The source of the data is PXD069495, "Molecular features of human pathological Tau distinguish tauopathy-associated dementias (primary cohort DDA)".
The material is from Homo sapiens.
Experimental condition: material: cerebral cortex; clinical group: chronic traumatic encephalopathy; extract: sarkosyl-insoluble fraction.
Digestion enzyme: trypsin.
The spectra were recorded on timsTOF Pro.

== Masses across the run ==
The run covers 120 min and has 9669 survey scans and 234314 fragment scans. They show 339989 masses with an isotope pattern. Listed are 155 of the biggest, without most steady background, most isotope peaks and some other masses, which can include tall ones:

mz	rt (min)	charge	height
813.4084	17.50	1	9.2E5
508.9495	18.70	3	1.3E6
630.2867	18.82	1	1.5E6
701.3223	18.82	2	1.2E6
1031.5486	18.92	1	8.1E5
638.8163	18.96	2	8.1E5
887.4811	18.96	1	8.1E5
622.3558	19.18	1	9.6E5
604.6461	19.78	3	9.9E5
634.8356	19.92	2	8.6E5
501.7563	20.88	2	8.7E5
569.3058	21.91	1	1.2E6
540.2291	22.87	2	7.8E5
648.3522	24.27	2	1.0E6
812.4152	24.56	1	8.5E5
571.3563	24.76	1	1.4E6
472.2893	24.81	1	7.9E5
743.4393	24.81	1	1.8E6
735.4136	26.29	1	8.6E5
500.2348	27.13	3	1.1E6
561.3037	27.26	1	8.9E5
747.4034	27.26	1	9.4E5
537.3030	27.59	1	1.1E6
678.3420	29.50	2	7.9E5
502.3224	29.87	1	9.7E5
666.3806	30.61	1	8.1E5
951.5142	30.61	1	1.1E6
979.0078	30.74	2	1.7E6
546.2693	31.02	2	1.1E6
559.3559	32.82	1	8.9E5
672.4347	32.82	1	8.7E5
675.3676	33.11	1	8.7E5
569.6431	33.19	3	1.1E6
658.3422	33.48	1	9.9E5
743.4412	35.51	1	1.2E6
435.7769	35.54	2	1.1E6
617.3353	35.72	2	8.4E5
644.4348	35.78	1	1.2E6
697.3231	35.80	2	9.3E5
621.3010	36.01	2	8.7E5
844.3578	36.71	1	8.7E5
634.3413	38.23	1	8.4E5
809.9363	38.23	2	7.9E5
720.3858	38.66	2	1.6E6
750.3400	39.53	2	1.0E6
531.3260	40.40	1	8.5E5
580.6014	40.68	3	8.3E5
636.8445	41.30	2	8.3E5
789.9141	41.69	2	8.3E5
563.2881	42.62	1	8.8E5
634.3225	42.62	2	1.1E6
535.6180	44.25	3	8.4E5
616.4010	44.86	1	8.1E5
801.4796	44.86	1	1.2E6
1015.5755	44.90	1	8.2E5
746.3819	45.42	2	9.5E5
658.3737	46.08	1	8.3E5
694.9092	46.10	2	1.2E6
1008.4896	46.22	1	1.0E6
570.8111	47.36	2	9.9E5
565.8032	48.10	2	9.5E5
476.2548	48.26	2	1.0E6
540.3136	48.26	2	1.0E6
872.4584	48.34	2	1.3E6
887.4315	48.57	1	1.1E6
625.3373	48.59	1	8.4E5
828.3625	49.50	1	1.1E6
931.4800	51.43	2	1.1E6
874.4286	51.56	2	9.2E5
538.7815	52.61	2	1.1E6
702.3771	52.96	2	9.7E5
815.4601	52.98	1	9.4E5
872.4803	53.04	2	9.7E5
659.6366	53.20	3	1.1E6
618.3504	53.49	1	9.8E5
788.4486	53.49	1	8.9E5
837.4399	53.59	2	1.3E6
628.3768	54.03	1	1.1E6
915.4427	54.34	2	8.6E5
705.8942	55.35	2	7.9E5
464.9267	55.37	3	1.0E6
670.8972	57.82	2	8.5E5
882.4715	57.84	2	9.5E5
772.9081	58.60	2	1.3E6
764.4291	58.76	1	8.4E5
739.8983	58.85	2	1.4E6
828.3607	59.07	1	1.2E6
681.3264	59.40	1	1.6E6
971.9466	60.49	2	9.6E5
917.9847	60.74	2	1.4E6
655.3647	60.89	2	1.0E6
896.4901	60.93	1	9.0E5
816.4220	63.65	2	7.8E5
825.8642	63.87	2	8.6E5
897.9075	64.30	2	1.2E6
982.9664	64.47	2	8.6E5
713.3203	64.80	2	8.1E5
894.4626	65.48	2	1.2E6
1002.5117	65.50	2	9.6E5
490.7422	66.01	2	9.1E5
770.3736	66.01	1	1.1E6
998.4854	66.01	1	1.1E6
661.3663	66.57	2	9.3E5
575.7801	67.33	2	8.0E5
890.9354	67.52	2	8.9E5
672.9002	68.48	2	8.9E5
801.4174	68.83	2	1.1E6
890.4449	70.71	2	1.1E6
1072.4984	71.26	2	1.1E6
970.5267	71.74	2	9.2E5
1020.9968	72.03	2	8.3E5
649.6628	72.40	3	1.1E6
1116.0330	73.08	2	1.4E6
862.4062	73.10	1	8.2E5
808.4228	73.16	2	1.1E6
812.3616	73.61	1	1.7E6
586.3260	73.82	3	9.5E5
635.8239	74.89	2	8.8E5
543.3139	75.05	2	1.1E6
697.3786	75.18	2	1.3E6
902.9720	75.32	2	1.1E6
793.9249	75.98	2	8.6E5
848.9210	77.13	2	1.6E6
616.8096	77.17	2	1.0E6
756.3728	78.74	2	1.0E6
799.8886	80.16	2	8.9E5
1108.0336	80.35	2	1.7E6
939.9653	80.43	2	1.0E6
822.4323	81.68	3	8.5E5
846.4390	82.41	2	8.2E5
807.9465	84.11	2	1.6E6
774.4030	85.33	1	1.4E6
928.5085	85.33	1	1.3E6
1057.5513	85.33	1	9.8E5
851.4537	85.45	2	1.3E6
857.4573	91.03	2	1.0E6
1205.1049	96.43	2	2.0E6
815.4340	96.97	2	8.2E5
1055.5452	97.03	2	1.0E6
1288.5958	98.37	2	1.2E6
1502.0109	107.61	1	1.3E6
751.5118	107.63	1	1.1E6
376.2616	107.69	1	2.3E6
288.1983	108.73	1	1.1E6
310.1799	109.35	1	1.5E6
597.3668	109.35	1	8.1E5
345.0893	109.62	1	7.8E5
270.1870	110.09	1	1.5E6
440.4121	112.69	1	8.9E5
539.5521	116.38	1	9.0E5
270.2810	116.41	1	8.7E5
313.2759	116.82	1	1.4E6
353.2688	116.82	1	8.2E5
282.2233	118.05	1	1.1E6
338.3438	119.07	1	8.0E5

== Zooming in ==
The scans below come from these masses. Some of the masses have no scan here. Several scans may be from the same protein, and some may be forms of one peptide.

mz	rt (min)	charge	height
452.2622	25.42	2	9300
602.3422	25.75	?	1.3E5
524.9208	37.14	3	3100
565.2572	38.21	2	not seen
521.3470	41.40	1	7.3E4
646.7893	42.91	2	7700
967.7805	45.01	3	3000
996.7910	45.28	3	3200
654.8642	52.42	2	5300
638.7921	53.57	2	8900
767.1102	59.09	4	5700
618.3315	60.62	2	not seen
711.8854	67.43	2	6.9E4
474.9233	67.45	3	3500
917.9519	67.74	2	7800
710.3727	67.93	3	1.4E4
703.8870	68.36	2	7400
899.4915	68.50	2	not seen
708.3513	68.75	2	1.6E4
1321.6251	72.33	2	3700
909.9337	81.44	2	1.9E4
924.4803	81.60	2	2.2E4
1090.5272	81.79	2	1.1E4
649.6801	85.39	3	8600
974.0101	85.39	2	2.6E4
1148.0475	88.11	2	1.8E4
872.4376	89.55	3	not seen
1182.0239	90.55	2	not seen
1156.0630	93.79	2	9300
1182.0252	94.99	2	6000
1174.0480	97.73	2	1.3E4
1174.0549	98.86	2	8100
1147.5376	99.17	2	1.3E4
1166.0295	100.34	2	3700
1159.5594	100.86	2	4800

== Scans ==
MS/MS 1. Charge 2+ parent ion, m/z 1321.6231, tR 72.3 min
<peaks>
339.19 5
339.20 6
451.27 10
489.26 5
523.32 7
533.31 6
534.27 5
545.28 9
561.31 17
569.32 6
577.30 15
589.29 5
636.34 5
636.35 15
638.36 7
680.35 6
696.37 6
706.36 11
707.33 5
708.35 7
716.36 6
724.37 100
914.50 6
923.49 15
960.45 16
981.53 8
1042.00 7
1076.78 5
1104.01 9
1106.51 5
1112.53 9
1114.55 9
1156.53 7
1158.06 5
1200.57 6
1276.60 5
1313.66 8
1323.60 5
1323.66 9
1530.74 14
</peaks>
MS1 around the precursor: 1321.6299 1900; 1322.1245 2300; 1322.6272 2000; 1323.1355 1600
Top hit: IAFTQYPQYSC(pam)STTGSSLNAIYR (85%)
Labelled peaks: 451.27: y3 | 636.35: y5 | 923.49: y8 | 1530.74: y14 | 561.31: b5 | 724.37: b6 | 1112.53: b9 | 706.36: b6-H2O | 707.33: b6-NH3 | 533.31: a5

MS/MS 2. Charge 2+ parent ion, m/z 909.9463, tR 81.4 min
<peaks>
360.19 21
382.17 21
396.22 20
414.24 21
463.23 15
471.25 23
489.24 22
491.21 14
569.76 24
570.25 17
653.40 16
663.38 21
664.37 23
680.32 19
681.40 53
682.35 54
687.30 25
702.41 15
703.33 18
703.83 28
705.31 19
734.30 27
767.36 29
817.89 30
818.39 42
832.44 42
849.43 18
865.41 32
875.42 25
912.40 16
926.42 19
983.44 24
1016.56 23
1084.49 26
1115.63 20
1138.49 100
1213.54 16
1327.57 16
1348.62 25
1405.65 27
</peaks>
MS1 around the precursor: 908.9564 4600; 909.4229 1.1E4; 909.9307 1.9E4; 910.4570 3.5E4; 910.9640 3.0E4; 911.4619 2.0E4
Top hit: IATQGPLPETMGDFWR (90%)
Labelled peaks: 680.32: y5 | 912.40: y7 | 1138.49: y9 | 569.76: y9 2+ | 1348.62: y11 | 1405.65: y12 | 703.33: y12 2+ | 767.36: y13 2+ | 817.89: y14 2+ | 414.24: b4 | 471.25: b5 | 681.40: b7 | 396.22: b4-H2O | 663.38: b7-H2O | 664.37: b7-NH3 | 653.40: a7 | 703.83: y12 2+ 13C | 818.39: y14 2+ 13C

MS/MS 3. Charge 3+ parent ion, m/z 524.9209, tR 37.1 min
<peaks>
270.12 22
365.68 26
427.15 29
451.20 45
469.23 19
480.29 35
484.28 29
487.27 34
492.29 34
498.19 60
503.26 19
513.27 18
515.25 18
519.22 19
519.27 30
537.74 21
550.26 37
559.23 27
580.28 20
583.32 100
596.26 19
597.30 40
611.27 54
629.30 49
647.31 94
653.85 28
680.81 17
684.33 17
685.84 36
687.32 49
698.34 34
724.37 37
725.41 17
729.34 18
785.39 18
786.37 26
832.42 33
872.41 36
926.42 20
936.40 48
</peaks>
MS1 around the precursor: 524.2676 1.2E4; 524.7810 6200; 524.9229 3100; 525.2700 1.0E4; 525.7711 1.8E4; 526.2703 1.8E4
Top hit: DSLLAHSSDPVEM(ox)R (99%)
Labelled peaks: 451.20: y3 | 550.26: y4 | 647.31: y5 | 936.40: y8 | 629.30: y11 2+ | 685.84: y12 2+ | 724.37: b7 | 926.42: b9 | 583.32: y5-CH4SO | 698.34: y6-CH4SO | 872.41: y8-CH4SO | 427.15: HSSD internal

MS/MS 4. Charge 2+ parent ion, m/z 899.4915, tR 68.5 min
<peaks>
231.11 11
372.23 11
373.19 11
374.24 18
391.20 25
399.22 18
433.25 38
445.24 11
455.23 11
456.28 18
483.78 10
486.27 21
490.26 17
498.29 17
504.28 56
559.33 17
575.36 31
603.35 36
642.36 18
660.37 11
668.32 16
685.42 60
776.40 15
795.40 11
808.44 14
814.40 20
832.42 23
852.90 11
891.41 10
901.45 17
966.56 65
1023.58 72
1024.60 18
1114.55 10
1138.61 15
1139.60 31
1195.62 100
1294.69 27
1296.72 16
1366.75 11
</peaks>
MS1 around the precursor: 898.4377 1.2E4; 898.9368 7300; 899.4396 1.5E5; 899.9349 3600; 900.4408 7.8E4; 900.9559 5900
Top hit: LAFTAVGDGPPSPTIQVK (90%)
Labelled peaks: 374.24: y3 | 685.42: y6 | 966.56: y9 | 483.78: y9 2+ | 1023.58: y10 | 1138.61: y11 | 1195.62: y12 | 1294.69: y13 | 433.25: b4 | 504.28: b5 | 603.35: b6 | 660.37: b7 | 832.42: b9 | 486.27: b5-H2O | 642.36: b7-H2O | 814.40: b9-H2O | 399.22: SPTI internal

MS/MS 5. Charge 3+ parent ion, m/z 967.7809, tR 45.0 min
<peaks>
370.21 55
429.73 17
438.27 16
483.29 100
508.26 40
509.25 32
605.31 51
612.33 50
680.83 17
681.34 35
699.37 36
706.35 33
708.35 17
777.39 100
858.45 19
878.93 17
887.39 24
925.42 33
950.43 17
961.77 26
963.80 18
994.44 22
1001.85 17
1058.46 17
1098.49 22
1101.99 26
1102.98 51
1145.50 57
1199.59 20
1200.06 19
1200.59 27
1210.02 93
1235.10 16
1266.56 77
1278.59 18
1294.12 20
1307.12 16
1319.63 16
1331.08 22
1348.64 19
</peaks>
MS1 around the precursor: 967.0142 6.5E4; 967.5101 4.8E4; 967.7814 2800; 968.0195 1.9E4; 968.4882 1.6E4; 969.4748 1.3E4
Top hit: GALQIESSEESDQGKYEC(pam)VATNSAGTR (90%)
Labelled peaks: 605.31: y6 | 706.35: y7 | 777.39: y8 | 1058.46: y19 2+ | 1101.99: y20 2+ | 1145.50: y21 2+ | 1210.02: y22 2+ | 1266.56: y23 2+ | 370.21: b4 | 483.29: b5 | 612.33: b6 | 699.37: b7 | 1098.49: b20 2+ | 858.45: y9-H2O | 429.73: y9-H2O 2+ | 961.77: p-H2O 3+

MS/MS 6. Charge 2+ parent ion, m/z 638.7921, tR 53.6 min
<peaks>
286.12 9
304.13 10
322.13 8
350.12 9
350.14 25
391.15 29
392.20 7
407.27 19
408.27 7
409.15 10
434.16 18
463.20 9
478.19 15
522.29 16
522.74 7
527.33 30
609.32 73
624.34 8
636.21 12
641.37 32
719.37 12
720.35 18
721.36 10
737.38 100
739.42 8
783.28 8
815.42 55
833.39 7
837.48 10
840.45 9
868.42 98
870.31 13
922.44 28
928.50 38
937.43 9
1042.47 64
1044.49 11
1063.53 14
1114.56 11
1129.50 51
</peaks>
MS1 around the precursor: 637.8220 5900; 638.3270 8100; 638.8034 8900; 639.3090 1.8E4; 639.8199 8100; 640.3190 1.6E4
Top hit: FSC(pam)MQSDFLK (99%)
Labelled peaks: 407.27: y3 | 522.29: y4 | 609.32: y5 | 737.38: y6 | 868.42: y7 | 1042.47: y8 | 1129.50: y9 | 409.15: b3 | 870.31: b7 | 719.37: y6-H2O | 720.35: y6-NH3 | 391.15: b3-H2O | 350.14: SDF internal | 478.19: QSDF internal

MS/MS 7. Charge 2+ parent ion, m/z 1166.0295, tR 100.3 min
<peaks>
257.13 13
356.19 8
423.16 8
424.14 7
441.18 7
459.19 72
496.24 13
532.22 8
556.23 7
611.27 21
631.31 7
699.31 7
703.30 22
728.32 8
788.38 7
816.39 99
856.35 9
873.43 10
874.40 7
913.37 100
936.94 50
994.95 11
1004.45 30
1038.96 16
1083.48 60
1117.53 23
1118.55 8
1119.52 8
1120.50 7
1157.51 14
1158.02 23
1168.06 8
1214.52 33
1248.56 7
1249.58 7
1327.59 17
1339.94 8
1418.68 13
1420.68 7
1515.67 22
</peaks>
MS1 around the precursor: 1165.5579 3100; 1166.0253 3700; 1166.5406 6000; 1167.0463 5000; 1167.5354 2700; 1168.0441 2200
Top hit: AGQSDPFLGMIMGLGGGMDFDSK (99%)
Labelled peaks: 496.24: y4 | 611.27: y5 | 856.35: y8 | 913.37: y9 | 1083.48: y11 | 1214.52: y12 | 1327.59: y13 | 1515.67: y15 | 936.94: y18 2+ | 257.13: b3 | 459.19: b5 | 556.23: b6 | 703.30: b7 | 816.39: b8 | 1004.45: b10 | 1117.53: b11 | 1248.56: b12 | 1418.68: b14 | 1157.51: p-NH3 2+ | 1158.02: p-NH3 2+ 13C

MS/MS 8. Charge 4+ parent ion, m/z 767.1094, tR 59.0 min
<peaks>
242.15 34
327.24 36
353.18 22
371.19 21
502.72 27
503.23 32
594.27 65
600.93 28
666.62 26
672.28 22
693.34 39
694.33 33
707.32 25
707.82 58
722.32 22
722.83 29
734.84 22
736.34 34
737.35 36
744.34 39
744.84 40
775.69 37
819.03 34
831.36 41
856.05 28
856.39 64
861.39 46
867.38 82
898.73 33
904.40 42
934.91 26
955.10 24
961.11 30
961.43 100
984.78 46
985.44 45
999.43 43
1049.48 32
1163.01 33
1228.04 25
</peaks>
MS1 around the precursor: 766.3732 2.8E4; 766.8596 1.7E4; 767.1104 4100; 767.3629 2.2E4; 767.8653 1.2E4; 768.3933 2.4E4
Top hit: IAGLEQEDLVEAHGTFYTSHC(pam)VSASC(pam)R (99%)
Labelled peaks: 594.27: y5 | 693.34: y6 | 867.38: y7 | 502.72: y8 2+ | 934.91: y16 2+ | 999.43: y17 2+ | 666.62: y17 3+ | 737.35: y19 3+ | 1163.01: y20 2+ | 775.69: y20 3+ | 861.39: y22 3+ | 904.40: y23 3+ | 961.11: y25 3+ | 984.78: y26 3+ | 242.15: b3 | 1228.04: b22-NH3 2+ | 353.18: LEQ-H2O internal | 371.19: LEQ internal | 503.23: y8 2+ 13C

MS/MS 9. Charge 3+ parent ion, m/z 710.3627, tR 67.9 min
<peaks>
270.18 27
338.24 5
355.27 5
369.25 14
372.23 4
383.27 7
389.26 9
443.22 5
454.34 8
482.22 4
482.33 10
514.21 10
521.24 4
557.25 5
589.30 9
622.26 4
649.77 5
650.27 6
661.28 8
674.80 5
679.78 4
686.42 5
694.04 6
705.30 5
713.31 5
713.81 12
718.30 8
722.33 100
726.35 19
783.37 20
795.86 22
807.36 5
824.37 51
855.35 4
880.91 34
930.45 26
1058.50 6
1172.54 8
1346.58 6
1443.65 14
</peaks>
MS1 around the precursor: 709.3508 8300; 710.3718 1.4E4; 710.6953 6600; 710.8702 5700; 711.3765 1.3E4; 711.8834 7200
Top hit: GLVVLGFPC(pam)NQFGHQENAK (99%)
Labelled peaks: 589.30: y5 | 726.35: y6 | 783.37: y7 | 930.45: y8 | 1058.50: y9 | 1172.54: y10 | 1346.58: y11 | 1443.65: y12 | 722.33: y12 2+ | 795.86: y13 2+ | 824.37: y14 2+ | 880.91: y15 2+ | 270.18: b3 | 369.25: b4 | 482.33: b5 | 686.42: b7 | 443.22: y4-H2O | 521.24: y9-NH3 2+ | 713.31: y12-H2O 2+ | 713.81: y12-NH3 2+ | 454.34: a5 | 514.21: PC(pam)NQ internal | 661.28: PC(pam)NQF internal | 718.30: PC(pam)NQFG internal

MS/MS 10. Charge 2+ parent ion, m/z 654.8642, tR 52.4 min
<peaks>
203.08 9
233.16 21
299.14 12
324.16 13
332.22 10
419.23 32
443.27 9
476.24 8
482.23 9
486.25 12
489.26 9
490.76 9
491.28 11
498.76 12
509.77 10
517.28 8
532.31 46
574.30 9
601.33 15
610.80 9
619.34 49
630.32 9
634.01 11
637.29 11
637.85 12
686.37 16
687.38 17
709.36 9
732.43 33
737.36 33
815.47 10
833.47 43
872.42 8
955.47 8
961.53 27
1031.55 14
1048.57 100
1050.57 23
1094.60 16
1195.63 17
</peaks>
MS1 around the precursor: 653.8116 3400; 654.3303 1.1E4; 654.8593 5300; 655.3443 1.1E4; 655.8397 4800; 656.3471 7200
Top hit: LFSQTLSLGSQK (99%)
Labelled peaks: 419.23: y4 | 532.31: y5 | 619.34: y6 | 732.43: y7 | 833.47: y8 | 961.53: y9 | 1048.57: y10 | 1195.63: y11 | 476.24: b4 | 601.33: y6-H2O | 815.47: y8-H2O | 1031.55: y10-NH3 | 233.16: a2

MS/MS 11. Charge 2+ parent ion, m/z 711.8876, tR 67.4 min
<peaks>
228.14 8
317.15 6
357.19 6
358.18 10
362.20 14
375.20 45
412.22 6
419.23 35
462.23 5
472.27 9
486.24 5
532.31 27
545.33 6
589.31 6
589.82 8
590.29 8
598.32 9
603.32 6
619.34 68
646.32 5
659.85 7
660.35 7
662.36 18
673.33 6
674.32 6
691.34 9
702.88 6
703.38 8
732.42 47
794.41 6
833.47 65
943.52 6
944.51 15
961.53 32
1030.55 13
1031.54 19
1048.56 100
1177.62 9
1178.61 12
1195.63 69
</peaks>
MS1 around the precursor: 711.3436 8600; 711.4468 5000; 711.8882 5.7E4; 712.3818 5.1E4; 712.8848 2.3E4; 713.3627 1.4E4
Compared with scan 10, this peptide measures about 114.05 Da heavier. Recurring here: scan 10's y4, y5, y6, y7, y8, y9, y10 and y11. Shifted by that mass: scan 10's b4 to 590.29 (b5 here).
Top hit: NLFSQTLSLGSQK (99%)
Labelled peaks: 362.20: y3 | 419.23: y4 | 532.31: y5 | 619.34: y6 | 732.42: y7 | 833.47: y8 | 961.53: y9 | 1048.56: y10 | 1195.63: y11 | 598.32: y11 2+ | 228.14: b2 | 375.20: b3 | 462.23: b4 | 590.29: b5 | 691.34: b6 | 943.52: y9-H2O | 944.51: y9-NH3 | 472.27: y9-H2O 2+ | 1030.55: y10-H2O | 1031.54: y10-NH3 | 1177.62: y11-H2O | 1178.61: y11-NH3 | 589.31: y11-H2O 2+ | 357.19: b3-H2O | 358.18: b3-NH3 | 673.33: b6-H2O | 702.88: p-H2O 2+ | 703.38: p-NH3 2+ | 317.15: SQT internal | 589.82: y11-H2O 2+ 13C

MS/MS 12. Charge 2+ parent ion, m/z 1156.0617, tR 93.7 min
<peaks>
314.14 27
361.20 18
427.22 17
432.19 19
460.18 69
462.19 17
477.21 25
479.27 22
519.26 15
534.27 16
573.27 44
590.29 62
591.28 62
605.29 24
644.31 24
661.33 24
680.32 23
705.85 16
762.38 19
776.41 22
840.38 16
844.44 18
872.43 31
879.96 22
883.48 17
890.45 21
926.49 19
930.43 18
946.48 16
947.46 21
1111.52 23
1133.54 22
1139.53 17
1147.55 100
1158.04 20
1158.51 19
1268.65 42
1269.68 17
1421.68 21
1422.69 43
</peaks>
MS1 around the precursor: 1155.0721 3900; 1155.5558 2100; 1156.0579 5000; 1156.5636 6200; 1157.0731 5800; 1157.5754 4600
Top hit: QNAYIATQGPLPETM(ox)GDFWR (90%)
Labelled peaks: 361.20: y2 | 680.32: y5 | 314.14: b3 | 477.21: b4 | 590.29: b5 | 661.33: b6 | 762.38: b7 | 890.45: b8 | 947.46: b9 | 605.29: y4-H2O | 460.18: b4-NH3 | 573.27: b5-NH3 | 644.31: b6-NH3 | 872.43: b8-H2O | 930.43: b9-NH3 | 1147.55: p-NH3 2+

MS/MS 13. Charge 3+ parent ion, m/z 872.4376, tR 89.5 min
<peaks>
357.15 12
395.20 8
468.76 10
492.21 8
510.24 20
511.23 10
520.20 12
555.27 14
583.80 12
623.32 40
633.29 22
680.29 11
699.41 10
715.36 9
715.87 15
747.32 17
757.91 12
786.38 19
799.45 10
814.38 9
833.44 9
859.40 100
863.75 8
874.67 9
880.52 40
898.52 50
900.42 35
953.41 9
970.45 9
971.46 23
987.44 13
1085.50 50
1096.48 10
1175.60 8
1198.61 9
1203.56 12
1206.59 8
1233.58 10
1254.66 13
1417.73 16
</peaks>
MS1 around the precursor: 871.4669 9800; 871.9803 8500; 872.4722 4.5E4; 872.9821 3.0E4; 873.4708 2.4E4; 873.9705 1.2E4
Top hit: VILTSIDGVPGSDYINANYIDGYR (90%)
Labelled peaks: 395.20: y3 | 510.24: y4 | 623.32: y5 | 786.38: y6 | 900.42: y7 | 971.46: y8 | 1085.50: y9 | 859.40: y15 2+ | 799.45: b8 | 898.52: b9 | 1254.66: b13 | 1417.73: b14 | 880.52: b9-H2O | 520.20: PGSDY internal | 633.29: PGSDYI internal

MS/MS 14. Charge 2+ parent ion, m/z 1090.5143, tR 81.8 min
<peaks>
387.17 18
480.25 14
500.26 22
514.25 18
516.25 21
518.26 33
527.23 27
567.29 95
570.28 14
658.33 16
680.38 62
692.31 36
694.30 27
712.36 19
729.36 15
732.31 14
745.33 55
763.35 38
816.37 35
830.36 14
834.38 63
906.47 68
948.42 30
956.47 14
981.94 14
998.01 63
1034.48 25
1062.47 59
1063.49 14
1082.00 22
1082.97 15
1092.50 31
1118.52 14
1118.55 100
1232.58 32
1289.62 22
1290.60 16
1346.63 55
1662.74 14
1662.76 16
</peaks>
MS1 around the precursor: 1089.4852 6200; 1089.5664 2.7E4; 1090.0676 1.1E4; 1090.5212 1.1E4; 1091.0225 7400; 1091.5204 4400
Top hit: TATMLC(pam)AAGGNPDPEISWFK (99%)
Labelled peaks: 480.25: y3 | 567.29: y4 | 680.38: y5 | 906.47: y7 | 1118.55: y9 | 1232.58: y10 | 1289.62: y11 | 1346.63: y12 | 1662.76: y15 | 518.26: b5 | 692.31: b6 | 763.35: b7 | 834.38: b8 | 948.42: b10 | 1062.47: b11 | 387.17: b4-H2O | 500.26: b5-H2O | 745.33: b7-H2O | 816.37: b8-H2O | 1034.48: a11 | 1082.00: p-NH3 2+

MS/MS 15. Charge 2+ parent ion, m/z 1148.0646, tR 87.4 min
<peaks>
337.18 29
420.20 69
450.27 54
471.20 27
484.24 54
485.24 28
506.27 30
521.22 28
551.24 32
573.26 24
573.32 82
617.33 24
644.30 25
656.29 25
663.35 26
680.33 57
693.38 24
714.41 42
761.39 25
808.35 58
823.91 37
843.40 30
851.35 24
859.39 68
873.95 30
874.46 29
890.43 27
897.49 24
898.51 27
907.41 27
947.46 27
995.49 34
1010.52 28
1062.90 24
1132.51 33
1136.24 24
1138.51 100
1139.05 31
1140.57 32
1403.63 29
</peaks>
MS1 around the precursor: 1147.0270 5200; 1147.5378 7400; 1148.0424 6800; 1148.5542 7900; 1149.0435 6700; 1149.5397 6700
Top hit: QNAYIATQGPLPETMGDFWR (60%)
Labelled peaks: 1138.51: y9 | 890.43: b8 | 947.46: b9 | 573.26: b5-NH3 | 644.30: b6-NH3 | 1140.57: b11-NH3 | 1139.05: p-H2O 2+

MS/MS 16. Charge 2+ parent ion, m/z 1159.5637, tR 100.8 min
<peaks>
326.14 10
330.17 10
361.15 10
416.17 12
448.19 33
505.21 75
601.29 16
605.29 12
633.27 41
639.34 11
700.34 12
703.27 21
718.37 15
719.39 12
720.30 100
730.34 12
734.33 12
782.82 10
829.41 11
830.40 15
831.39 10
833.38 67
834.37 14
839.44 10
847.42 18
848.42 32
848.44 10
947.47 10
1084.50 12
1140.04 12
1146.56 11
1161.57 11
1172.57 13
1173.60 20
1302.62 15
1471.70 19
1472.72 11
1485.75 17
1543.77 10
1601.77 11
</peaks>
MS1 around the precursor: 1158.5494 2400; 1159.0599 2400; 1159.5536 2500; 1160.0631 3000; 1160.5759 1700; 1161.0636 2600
Top hit: FQTIDIEPDIEALLSQGPSC(pam)A (90%)
Labelled peaks: 448.19: y4 | 505.21: y5 | 633.27: y6 | 720.30: y7 | 833.38: y8 | 1146.56: y11 | 1471.70: y14 | 605.29: b5 | 718.37: b6 | 847.42: b7 | 1172.57: b10 | 1485.75: b13 | 703.27: y7-NH3 | 829.41: b7-H2O | 830.40: b7-NH3

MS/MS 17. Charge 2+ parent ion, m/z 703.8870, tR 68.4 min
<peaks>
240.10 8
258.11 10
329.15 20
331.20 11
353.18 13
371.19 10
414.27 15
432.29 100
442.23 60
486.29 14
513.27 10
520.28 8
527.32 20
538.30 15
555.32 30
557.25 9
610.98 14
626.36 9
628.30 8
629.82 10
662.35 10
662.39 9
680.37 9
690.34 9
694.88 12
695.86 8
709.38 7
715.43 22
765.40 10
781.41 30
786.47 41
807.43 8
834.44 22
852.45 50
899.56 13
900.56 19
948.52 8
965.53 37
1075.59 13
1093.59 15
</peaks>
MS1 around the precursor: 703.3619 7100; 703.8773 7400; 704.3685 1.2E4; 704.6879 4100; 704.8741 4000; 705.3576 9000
Top hit: no peptide assigned

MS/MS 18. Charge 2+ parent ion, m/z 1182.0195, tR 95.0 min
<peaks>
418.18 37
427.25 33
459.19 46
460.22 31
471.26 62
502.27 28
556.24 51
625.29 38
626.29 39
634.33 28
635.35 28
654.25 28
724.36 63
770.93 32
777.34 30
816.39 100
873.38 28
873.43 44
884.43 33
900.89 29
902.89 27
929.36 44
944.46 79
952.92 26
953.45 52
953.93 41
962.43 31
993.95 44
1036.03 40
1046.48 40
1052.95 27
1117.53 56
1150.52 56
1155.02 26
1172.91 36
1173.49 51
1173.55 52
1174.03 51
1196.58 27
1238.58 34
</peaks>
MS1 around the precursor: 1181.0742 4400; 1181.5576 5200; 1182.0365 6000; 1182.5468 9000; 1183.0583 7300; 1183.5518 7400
Compared with scan 7, the neutral mass is about 31.98 Da heavier. The peaks in common include that scan's b5, b6, b8 and b11. Moved by the same mass, divided by the ion's charge: that scan's y18 2+ to 952.92.
Top hit: AGQSDPFLGMIM(ox)GLGGGM(ox)DFDSK (60%)
Labelled peaks: 929.36: y9 | 952.92: y18 2+ | 459.19: b5 | 556.24: b6 | 816.39: b8 | 1117.53: b11 | 1173.49: p-NH3 2+

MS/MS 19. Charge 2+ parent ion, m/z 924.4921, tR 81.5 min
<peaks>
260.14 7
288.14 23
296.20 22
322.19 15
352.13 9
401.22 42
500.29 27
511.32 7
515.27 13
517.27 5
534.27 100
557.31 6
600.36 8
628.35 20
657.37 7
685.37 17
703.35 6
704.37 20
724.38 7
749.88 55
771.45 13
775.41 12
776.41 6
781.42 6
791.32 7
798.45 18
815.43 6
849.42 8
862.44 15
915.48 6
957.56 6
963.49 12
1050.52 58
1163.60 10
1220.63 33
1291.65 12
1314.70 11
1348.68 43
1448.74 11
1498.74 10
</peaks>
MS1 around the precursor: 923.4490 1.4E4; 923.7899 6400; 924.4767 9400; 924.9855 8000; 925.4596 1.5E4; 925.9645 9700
Top hit: IC(pam)LVGAGISTSAGIPDFR (99%)
Labelled peaks: 322.19: y2 | 534.27: y4 | 704.37: y6 | 775.41: y7 | 862.44: y8 | 963.49: y9 | 1050.52: y10 | 1163.60: y11 | 1220.63: y12 | 1291.65: y13 | 1348.68: y14 | 724.38: y15 2+ | 288.14: b2 | 401.22: b3 | 500.29: b4 | 557.31: b5 | 628.35: b6 | 685.37: b7 | 798.45: b8 | 1314.70: b14 | 260.14: a2 | 600.36: a6 | 915.48: p-H2O 2+

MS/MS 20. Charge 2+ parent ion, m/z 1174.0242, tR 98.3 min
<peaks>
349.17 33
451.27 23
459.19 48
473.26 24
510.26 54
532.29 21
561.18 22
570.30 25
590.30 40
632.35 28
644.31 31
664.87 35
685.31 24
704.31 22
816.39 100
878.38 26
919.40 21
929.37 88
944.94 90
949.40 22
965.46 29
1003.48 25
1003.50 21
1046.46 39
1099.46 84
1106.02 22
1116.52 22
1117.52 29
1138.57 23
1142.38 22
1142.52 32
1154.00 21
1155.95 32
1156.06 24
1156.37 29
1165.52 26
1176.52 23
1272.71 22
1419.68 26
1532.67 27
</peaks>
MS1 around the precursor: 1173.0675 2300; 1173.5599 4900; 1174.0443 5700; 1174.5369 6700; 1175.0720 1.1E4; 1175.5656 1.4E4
Compared with scan 7, this peptide measures about 15.99 Da heavier. Shared peaks include scan 7's b8 and b11. Moved by the same mass, divided by the ion's charge: that scan's y9 to 929.37, y11 to 1099.46, y18 2+ to 944.94.
Top hit: AGQSDPFLGMIMGLGGGM(ox)DFDSK (90%)
Labelled peaks: 349.17: y3 | 929.37: y9 | 1099.46: y11 | 944.94: y18 2+ | 816.39: b8 | 1117.52: b11 | 1165.52: p-NH3 2+

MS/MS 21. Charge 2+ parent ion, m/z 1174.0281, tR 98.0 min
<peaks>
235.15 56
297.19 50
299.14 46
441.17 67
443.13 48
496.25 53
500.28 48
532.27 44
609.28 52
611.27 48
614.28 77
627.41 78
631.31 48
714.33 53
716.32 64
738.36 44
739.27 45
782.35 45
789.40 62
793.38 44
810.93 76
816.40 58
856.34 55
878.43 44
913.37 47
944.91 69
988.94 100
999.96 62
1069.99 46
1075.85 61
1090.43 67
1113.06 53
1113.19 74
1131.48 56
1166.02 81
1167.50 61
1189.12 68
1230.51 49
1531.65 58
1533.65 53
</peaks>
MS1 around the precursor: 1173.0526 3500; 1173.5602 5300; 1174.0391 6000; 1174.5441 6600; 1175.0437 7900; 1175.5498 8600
Compared with scan 7, this peptide measures about 16.00 Da heavier. Recurring here: that scan's y4, y5, y8 and y9. Shifted by that mass: that scan's y12 to 1230.51, y15 to 1531.65.
Top hit: AGQSDPFLGMIM(ox)GLGGGMDFDSK (90%)
Labelled peaks: 496.25: y4 | 611.27: y5 | 856.34: y8 | 913.37: y9 | 1230.51: y12 | 1531.65: y15 | 441.17: b5-H2O

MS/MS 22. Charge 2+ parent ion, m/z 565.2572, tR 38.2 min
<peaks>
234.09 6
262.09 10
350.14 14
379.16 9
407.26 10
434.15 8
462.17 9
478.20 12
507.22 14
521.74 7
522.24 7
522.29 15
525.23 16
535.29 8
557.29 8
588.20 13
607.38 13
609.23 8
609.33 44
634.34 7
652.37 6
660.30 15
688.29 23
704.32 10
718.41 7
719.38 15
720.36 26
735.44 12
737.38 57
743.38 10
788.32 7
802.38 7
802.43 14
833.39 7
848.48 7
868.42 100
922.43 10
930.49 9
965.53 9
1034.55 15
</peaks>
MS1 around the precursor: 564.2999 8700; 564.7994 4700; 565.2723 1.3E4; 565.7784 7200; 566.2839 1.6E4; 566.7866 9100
Relative to scan 6, the neutral mass is about 147.07 Da lighter. The peaks in common include scan 6's y3, y4, y5, y6 and y7. Moved by the same mass: scan 6's b3 to 262.09 (b2 here).
Top hit: SC(pam)MQSDFLK (99%)
Labelled peaks: 407.26: y3 | 522.29: y4 | 609.33: y5 | 737.38: y6 | 868.42: y7 | 521.74: y8 2+ | 262.09: b2 | 719.38: y6-H2O | 720.36: y6-NH3 | 234.09: a2 | 434.15: C(pam)MQ internal | 478.20: QSDF internal | 522.24: y8 2+ 13C

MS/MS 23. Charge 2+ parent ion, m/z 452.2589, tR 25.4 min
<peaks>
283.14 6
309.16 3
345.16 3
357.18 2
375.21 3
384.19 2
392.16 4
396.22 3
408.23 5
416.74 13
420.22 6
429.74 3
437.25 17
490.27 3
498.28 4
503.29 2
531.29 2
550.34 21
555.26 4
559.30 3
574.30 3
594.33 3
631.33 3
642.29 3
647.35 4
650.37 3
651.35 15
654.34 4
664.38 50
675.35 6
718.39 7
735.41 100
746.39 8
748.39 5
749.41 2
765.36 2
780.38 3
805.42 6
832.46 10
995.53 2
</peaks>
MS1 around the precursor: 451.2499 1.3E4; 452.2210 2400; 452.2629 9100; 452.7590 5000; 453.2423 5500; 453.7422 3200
Top hit: APANLYVR (99%)
Labelled peaks: 437.25: y3 | 550.34: y4 | 664.38: y5 | 735.41: y6 | 832.46: y7 | 416.74: y7 2+ | 420.22: y3-NH3 | 647.35: y5-NH3 | 718.39: y6-NH3 | 408.23: y7-NH3 2+ | 283.14: PAN internal | 396.22: PANL internal | 490.27: NLYV internal

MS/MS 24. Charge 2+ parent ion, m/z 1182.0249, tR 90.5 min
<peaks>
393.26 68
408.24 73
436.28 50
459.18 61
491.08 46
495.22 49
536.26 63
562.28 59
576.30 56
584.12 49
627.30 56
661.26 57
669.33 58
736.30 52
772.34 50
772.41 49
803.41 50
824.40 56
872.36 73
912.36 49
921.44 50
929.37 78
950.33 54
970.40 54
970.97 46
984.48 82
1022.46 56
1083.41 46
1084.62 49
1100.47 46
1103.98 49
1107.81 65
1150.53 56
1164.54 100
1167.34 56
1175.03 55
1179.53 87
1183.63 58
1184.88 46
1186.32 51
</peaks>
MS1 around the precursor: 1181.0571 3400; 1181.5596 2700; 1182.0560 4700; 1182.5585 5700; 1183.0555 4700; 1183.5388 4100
Top hit: AGQSDPFLGMIM(ox)GLGGGM(ox)DFDSK (40%); AGQSDPFLGM(ox)IMGLGGGM(ox)DFDSK (20%)
The fragments leave the site open.
Labelled peaks (top candidate): 929.37: y9 | 459.18: b5

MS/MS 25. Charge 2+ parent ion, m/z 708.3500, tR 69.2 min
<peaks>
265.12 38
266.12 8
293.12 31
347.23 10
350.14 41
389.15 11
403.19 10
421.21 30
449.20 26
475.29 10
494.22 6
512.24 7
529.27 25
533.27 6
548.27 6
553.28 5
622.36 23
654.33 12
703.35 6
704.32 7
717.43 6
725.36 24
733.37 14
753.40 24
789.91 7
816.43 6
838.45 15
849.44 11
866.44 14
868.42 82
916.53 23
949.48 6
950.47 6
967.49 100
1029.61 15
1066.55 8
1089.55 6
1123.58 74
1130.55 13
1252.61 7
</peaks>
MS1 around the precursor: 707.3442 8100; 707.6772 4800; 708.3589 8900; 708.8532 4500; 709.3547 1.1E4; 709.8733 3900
Top hit: YEGVVDMFQTVK (99%)
Labelled peaks: 347.23: y3 | 475.29: y4 | 622.36: y5 | 753.40: y6 | 868.42: y7 | 967.49: y8 | 1066.55: y9 | 1123.58: y10 | 1252.61: y11 | 293.12: b2 | 350.14: b3 | 449.20: b4 | 548.27: b5 | 949.48: y8-H2O | 950.47: y8-NH3 | 553.28: y10-H2O 2+ | 265.12: a2 | 421.21: a4

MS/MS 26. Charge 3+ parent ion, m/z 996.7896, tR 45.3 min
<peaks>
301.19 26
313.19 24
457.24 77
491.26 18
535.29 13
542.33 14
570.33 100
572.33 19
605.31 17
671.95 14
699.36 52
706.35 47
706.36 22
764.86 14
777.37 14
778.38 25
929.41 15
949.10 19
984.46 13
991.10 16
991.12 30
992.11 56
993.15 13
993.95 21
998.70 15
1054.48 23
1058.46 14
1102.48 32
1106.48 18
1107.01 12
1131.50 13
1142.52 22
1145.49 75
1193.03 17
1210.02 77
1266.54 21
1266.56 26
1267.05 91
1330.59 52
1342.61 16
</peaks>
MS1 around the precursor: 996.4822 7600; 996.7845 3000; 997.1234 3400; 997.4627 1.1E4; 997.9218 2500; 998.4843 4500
Relative to scan 5, the neutral mass is about 87.03 Da heavier. Shared peaks include that scan's y6, y7, y8, y19 2+, y21 2+, y22 2+ and y23 2+. Moved by the same mass: scan 5's b4 to 457.24 (b5 here), b5 to 570.33 (b6 here), b6 to 699.36 (b7 here).
Top hit: SGALQIESSEESDQGKYEC(pam)VATNSAGTR (90%)
Labelled peaks: 491.26: y5 | 605.31: y6 | 706.35: y7 | 777.37: y8 | 1342.61: y12 | 929.41: y17 2+ | 993.95: y18 2+ | 1058.46: y19 2+ | 1145.49: y21 2+ | 1210.02: y22 2+ | 1266.56: y23 2+ | 1330.59: y24 2+ | 457.24: b5 | 570.33: b6 | 699.36: b7 | 1131.50: b11 | 1106.48: b20 2+ | 984.46: b10-H2O | 542.33: a6 | 991.12: p-NH3 3+ | 313.19: ALQ internal

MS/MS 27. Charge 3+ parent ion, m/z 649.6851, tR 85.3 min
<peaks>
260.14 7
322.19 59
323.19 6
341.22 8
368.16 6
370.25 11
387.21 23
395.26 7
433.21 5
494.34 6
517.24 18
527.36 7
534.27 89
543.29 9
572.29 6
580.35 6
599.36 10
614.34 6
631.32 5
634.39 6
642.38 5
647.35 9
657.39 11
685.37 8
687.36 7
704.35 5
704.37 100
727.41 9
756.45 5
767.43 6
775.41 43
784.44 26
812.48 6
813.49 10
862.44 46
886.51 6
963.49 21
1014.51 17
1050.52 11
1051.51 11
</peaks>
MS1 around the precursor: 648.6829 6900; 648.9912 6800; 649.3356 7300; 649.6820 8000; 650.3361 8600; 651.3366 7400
Against scan 19, the neutral mass is about 99.06 Da heavier. The peaks in common include scan 19's y2, y4, y6, y7, y8, y9 and y10. Shifted by that mass: scan 19's b2 to 387.21 (b3 here), b4 to 599.36 (b5 here), b6 to 727.41 (b7 here), b7 to 784.44 (b8 here).
Top hit: VIC(pam)LVGAGISTSAGIPDFR (99%)
Labelled peaks: 322.19: y2 | 534.27: y4 | 647.35: y5 | 704.37: y6 | 775.41: y7 | 862.44: y8 | 963.49: y9 | 1050.52: y10 | 387.21: b3 | 599.36: b5 | 727.41: b7 | 784.44: b8 | 517.24: y4-NH3 | 756.45: a8 | 1051.51: y10 13C

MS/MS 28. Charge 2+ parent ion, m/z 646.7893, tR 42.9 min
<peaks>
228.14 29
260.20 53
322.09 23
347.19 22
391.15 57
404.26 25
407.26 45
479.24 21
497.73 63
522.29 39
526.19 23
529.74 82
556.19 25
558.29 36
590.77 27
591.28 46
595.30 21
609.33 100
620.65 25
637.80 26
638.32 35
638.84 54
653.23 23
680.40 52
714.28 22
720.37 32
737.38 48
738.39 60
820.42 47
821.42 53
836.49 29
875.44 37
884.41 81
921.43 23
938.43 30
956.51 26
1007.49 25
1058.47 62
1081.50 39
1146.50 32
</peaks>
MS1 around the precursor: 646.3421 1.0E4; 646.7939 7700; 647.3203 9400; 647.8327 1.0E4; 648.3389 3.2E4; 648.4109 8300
Against scan 6, the neutral mass is about 15.99 Da heavier. Recurring here: that scan's y3, y4, y5 and y6. Moved by the same mass: that scan's y7 to 884.41, y8 to 1058.47.
Top hit: FSC(pam)M(ox)QSDFLK (99%)
Labelled peaks: 260.20: y2 | 407.26: y3 | 522.29: y4 | 609.33: y5 | 737.38: y6 | 884.41: y7 | 1058.47: y8 | 529.74: y8 2+ | 556.19: b4 | 720.37: y6-NH3 | 820.42: y7-CH4SO | 497.73: y8-CH4SO 2+ | 1081.50: y9-CH4SO | 391.15: b3-H2O

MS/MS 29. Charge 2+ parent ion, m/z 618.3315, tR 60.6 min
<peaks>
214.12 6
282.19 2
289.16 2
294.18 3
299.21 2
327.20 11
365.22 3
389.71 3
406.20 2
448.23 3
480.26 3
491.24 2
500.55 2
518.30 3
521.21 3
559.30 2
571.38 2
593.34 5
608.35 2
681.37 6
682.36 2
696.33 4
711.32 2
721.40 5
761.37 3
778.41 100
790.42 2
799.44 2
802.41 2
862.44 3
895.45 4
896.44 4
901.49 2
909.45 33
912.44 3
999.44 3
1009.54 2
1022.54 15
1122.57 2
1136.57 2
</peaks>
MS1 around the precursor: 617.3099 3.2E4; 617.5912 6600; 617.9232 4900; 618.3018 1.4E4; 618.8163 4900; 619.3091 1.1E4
Top hit: VNIMPYELTR (99%)
Labelled peaks: 518.30: y4 | 681.37: y5 | 778.41: y6 | 389.71: y6 2+ | 909.45: y7 | 1022.54: y8 | 1136.57: y9 | 214.12: b2 | 327.20: b3 | 299.21: a3 | 521.21: MPYE internal

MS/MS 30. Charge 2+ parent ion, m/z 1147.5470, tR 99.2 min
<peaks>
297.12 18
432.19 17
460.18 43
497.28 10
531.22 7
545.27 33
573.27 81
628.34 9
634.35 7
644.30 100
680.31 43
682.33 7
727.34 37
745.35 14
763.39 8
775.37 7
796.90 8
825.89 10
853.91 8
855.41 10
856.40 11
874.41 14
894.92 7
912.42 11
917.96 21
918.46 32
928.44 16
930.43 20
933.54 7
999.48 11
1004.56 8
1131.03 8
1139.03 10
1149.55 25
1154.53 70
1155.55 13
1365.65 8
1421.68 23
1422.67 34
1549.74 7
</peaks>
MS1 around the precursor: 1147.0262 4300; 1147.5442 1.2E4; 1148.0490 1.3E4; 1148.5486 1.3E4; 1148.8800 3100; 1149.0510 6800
Relative to scan 12, this peptide measures about 17.03 Da lighter. Shared peaks include that scan's y5. Moved by the same mass: scan 12's b3 to 297.12, b4 to 460.18, b5 to 573.27, b6 to 644.30, b7 to 745.35.
Top hit: (pyro)-QNAYIATQGPLPETM(ox)GDFWR (90%)
Labelled peaks: 680.31: y5 | 1421.68: y12 | 775.37: y13 2+ | 825.89: y14 2+ | 999.48: y17 2+ | 297.12: b3 | 460.18: b4 | 573.27: b5 | 644.30: b6 | 745.35: b7 | 930.43: b9 | 727.34: b7-H2O | 855.41: b8-H2O | 912.42: b9-H2O | 432.19: a4 | 545.27: a5 | 1139.03: p-NH3 2+ | 1422.67: y12 13C

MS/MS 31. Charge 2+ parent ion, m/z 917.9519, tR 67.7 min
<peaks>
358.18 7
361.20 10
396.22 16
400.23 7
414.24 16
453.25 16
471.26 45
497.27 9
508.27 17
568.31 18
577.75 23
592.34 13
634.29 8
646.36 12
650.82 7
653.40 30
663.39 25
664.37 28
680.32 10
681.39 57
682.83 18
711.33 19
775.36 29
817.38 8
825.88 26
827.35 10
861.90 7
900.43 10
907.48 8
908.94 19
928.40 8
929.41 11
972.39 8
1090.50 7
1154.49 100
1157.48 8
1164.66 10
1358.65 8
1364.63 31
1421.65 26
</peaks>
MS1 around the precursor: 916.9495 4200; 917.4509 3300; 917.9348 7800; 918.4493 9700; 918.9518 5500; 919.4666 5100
Against scan 2, this peptide measures about 16.01 Da heavier. Recurring here: scan 2's b4, b5, b7 and y5. Moved by the same mass, divided by the ion's charge: scan 2's y7 to 928.40, y9 to 1154.49, y9 2+ to 577.75, y11 to 1364.63, y12 to 1421.65.
Top hit: IATQGPLPETM(ox)GDFWR (99%)
Labelled peaks: 361.20: y2 | 508.27: y3 | 680.32: y5 | 827.35: y6 | 928.40: y7 | 1154.49: y9 | 577.75: y9 2+ | 634.29: y10 2+ | 1364.63: y11 | 682.83: y11 2+ | 1421.65: y12 | 711.33: y12 2+ | 775.36: y13 2+ | 825.88: y14 2+ | 414.24: b4 | 471.26: b5 | 568.31: b6 | 681.39: b7 | 907.48: b9 | 1090.50: y9-CH4SO | 650.82: y11-CH4SO 2+ | 817.38: y14-NH3 2+ | 396.22: b4-H2O | 453.25: b5-H2O | 663.39: b7-H2O | 664.37: b7-NH3 | 653.40: a7 | 908.94: p-H2O 2+

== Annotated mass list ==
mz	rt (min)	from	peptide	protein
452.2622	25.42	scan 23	APANLYVR	PTPRF (or a close relative)
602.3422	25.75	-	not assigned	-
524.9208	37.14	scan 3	DSLLAHSSDPVEM(ox)R	PTPRF
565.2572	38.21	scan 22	SC(pam)MQSDFLK	SIRT2
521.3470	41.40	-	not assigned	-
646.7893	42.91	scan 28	FSC(pam)M(ox)QSDFLK	SIRT2
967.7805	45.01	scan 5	GALQIESSEESDQGKYEC(pam)VATNSAGTR	PTPRF
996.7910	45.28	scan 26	SGALQIESSEESDQGKYEC(pam)VATNSAGTR	PTPRF
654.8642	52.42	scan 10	LFSQTLSLGSQK	SIRT2
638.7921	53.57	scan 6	FSC(pam)MQSDFLK	SIRT2
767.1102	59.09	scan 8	IAGLEQEDLVEAHGTFYTSHC(pam)VSASC(pam)R	SIRT2
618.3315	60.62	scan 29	VNIMPYELTR	PTPRF
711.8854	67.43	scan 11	NLFSQTLSLGSQK	SIRT2
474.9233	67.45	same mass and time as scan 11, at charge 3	NLFSQTLSLGSQK	SIRT2
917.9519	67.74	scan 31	IATQGPLPETM(ox)GDFWR	PTPRF
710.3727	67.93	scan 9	GLVVLGFPC(pam)NQFGHQENAK	GPX1
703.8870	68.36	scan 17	not assigned	-
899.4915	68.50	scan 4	LAFTAVGDGPPSPTIQVK	PTPRF
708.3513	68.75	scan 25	YEGVVDMFQTVK	PTPRF
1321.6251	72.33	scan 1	IAFTQYPQYSC(pam)STTGSSLNAIYR	FECH
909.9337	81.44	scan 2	IATQGPLPETMGDFWR	PTPRF
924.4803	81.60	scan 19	IC(pam)LVGAGISTSAGIPDFR	SIRT2
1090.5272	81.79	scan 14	TATMLC(pam)AAGGNPDPEISWFK	PTPRF
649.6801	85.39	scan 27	VIC(pam)LVGAGISTSAGIPDFR	SIRT2
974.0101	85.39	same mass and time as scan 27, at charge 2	VIC(pam)LVGAGISTSAGIPDFR	SIRT2
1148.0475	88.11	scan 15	QNAYIATQGPLPETMGDFWR (uncertain)	PTPRF, if the peptide is right
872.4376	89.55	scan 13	VILTSIDGVPGSDYINANYIDGYR	PTPRF
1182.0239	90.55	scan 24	AGQSDPFLGMIM(ox)GLGGGM(ox)DFDSK (only a guess)	SIRT2, if the peptide is right
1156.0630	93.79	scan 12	QNAYIATQGPLPETM(ox)GDFWR	PTPRF
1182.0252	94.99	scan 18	AGQSDPFLGMIM(ox)GLGGGM(ox)DFDSK (uncertain)	SIRT2, if the peptide is right
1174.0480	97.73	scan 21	AGQSDPFLGMIM(ox)GLGGGMDFDSK	SIRT2
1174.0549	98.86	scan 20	AGQSDPFLGMIMGLGGGM(ox)DFDSK	SIRT2
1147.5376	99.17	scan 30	(pyro)-QNAYIATQGPLPETM(ox)GDFWR	PTPRF
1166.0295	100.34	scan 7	AGQSDPFLGMIMGLGGGMDFDSK	SIRT2
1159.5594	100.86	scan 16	FQTIDIEPDIEALLSQGPSC(pam)A	GPX1

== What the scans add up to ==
- Scans 2, 3, 4, 5, 12, 13, 14, 23, 25, 26, 29, 30 and 31: 11 peptides of Receptor-type tyrosine-protein phosphatase F (PTPRF, P10586). These scans cover residues 151-170, 189-216, 219-226, 489-506, 1304-1317, 1392-1415, 1417-1436, 1671-1680 and 1861-1872 of its 1907 residues. 1 of the peptides could also come from a close relative. Scan 15 may belong here too.
- Scans 6, 7, 8, 10, 11, 19, 20, 21, 22, 27 and 28: 8 peptides of NAD-dependent protein deacetylase sirtuin-2 (SIRT2, Q8IXJ6). These scans cover residues 43-55, 79-97, 175-201, 244-253 and 290-312 of its 389 residues. Scans 18 and 24 may belong here too.
- Scans 9 and 16: 2 peptides of Glutathione peroxidase 1 (GPX1, P07203). These scans cover residues 70-88 and 183-203 of its 203 residues.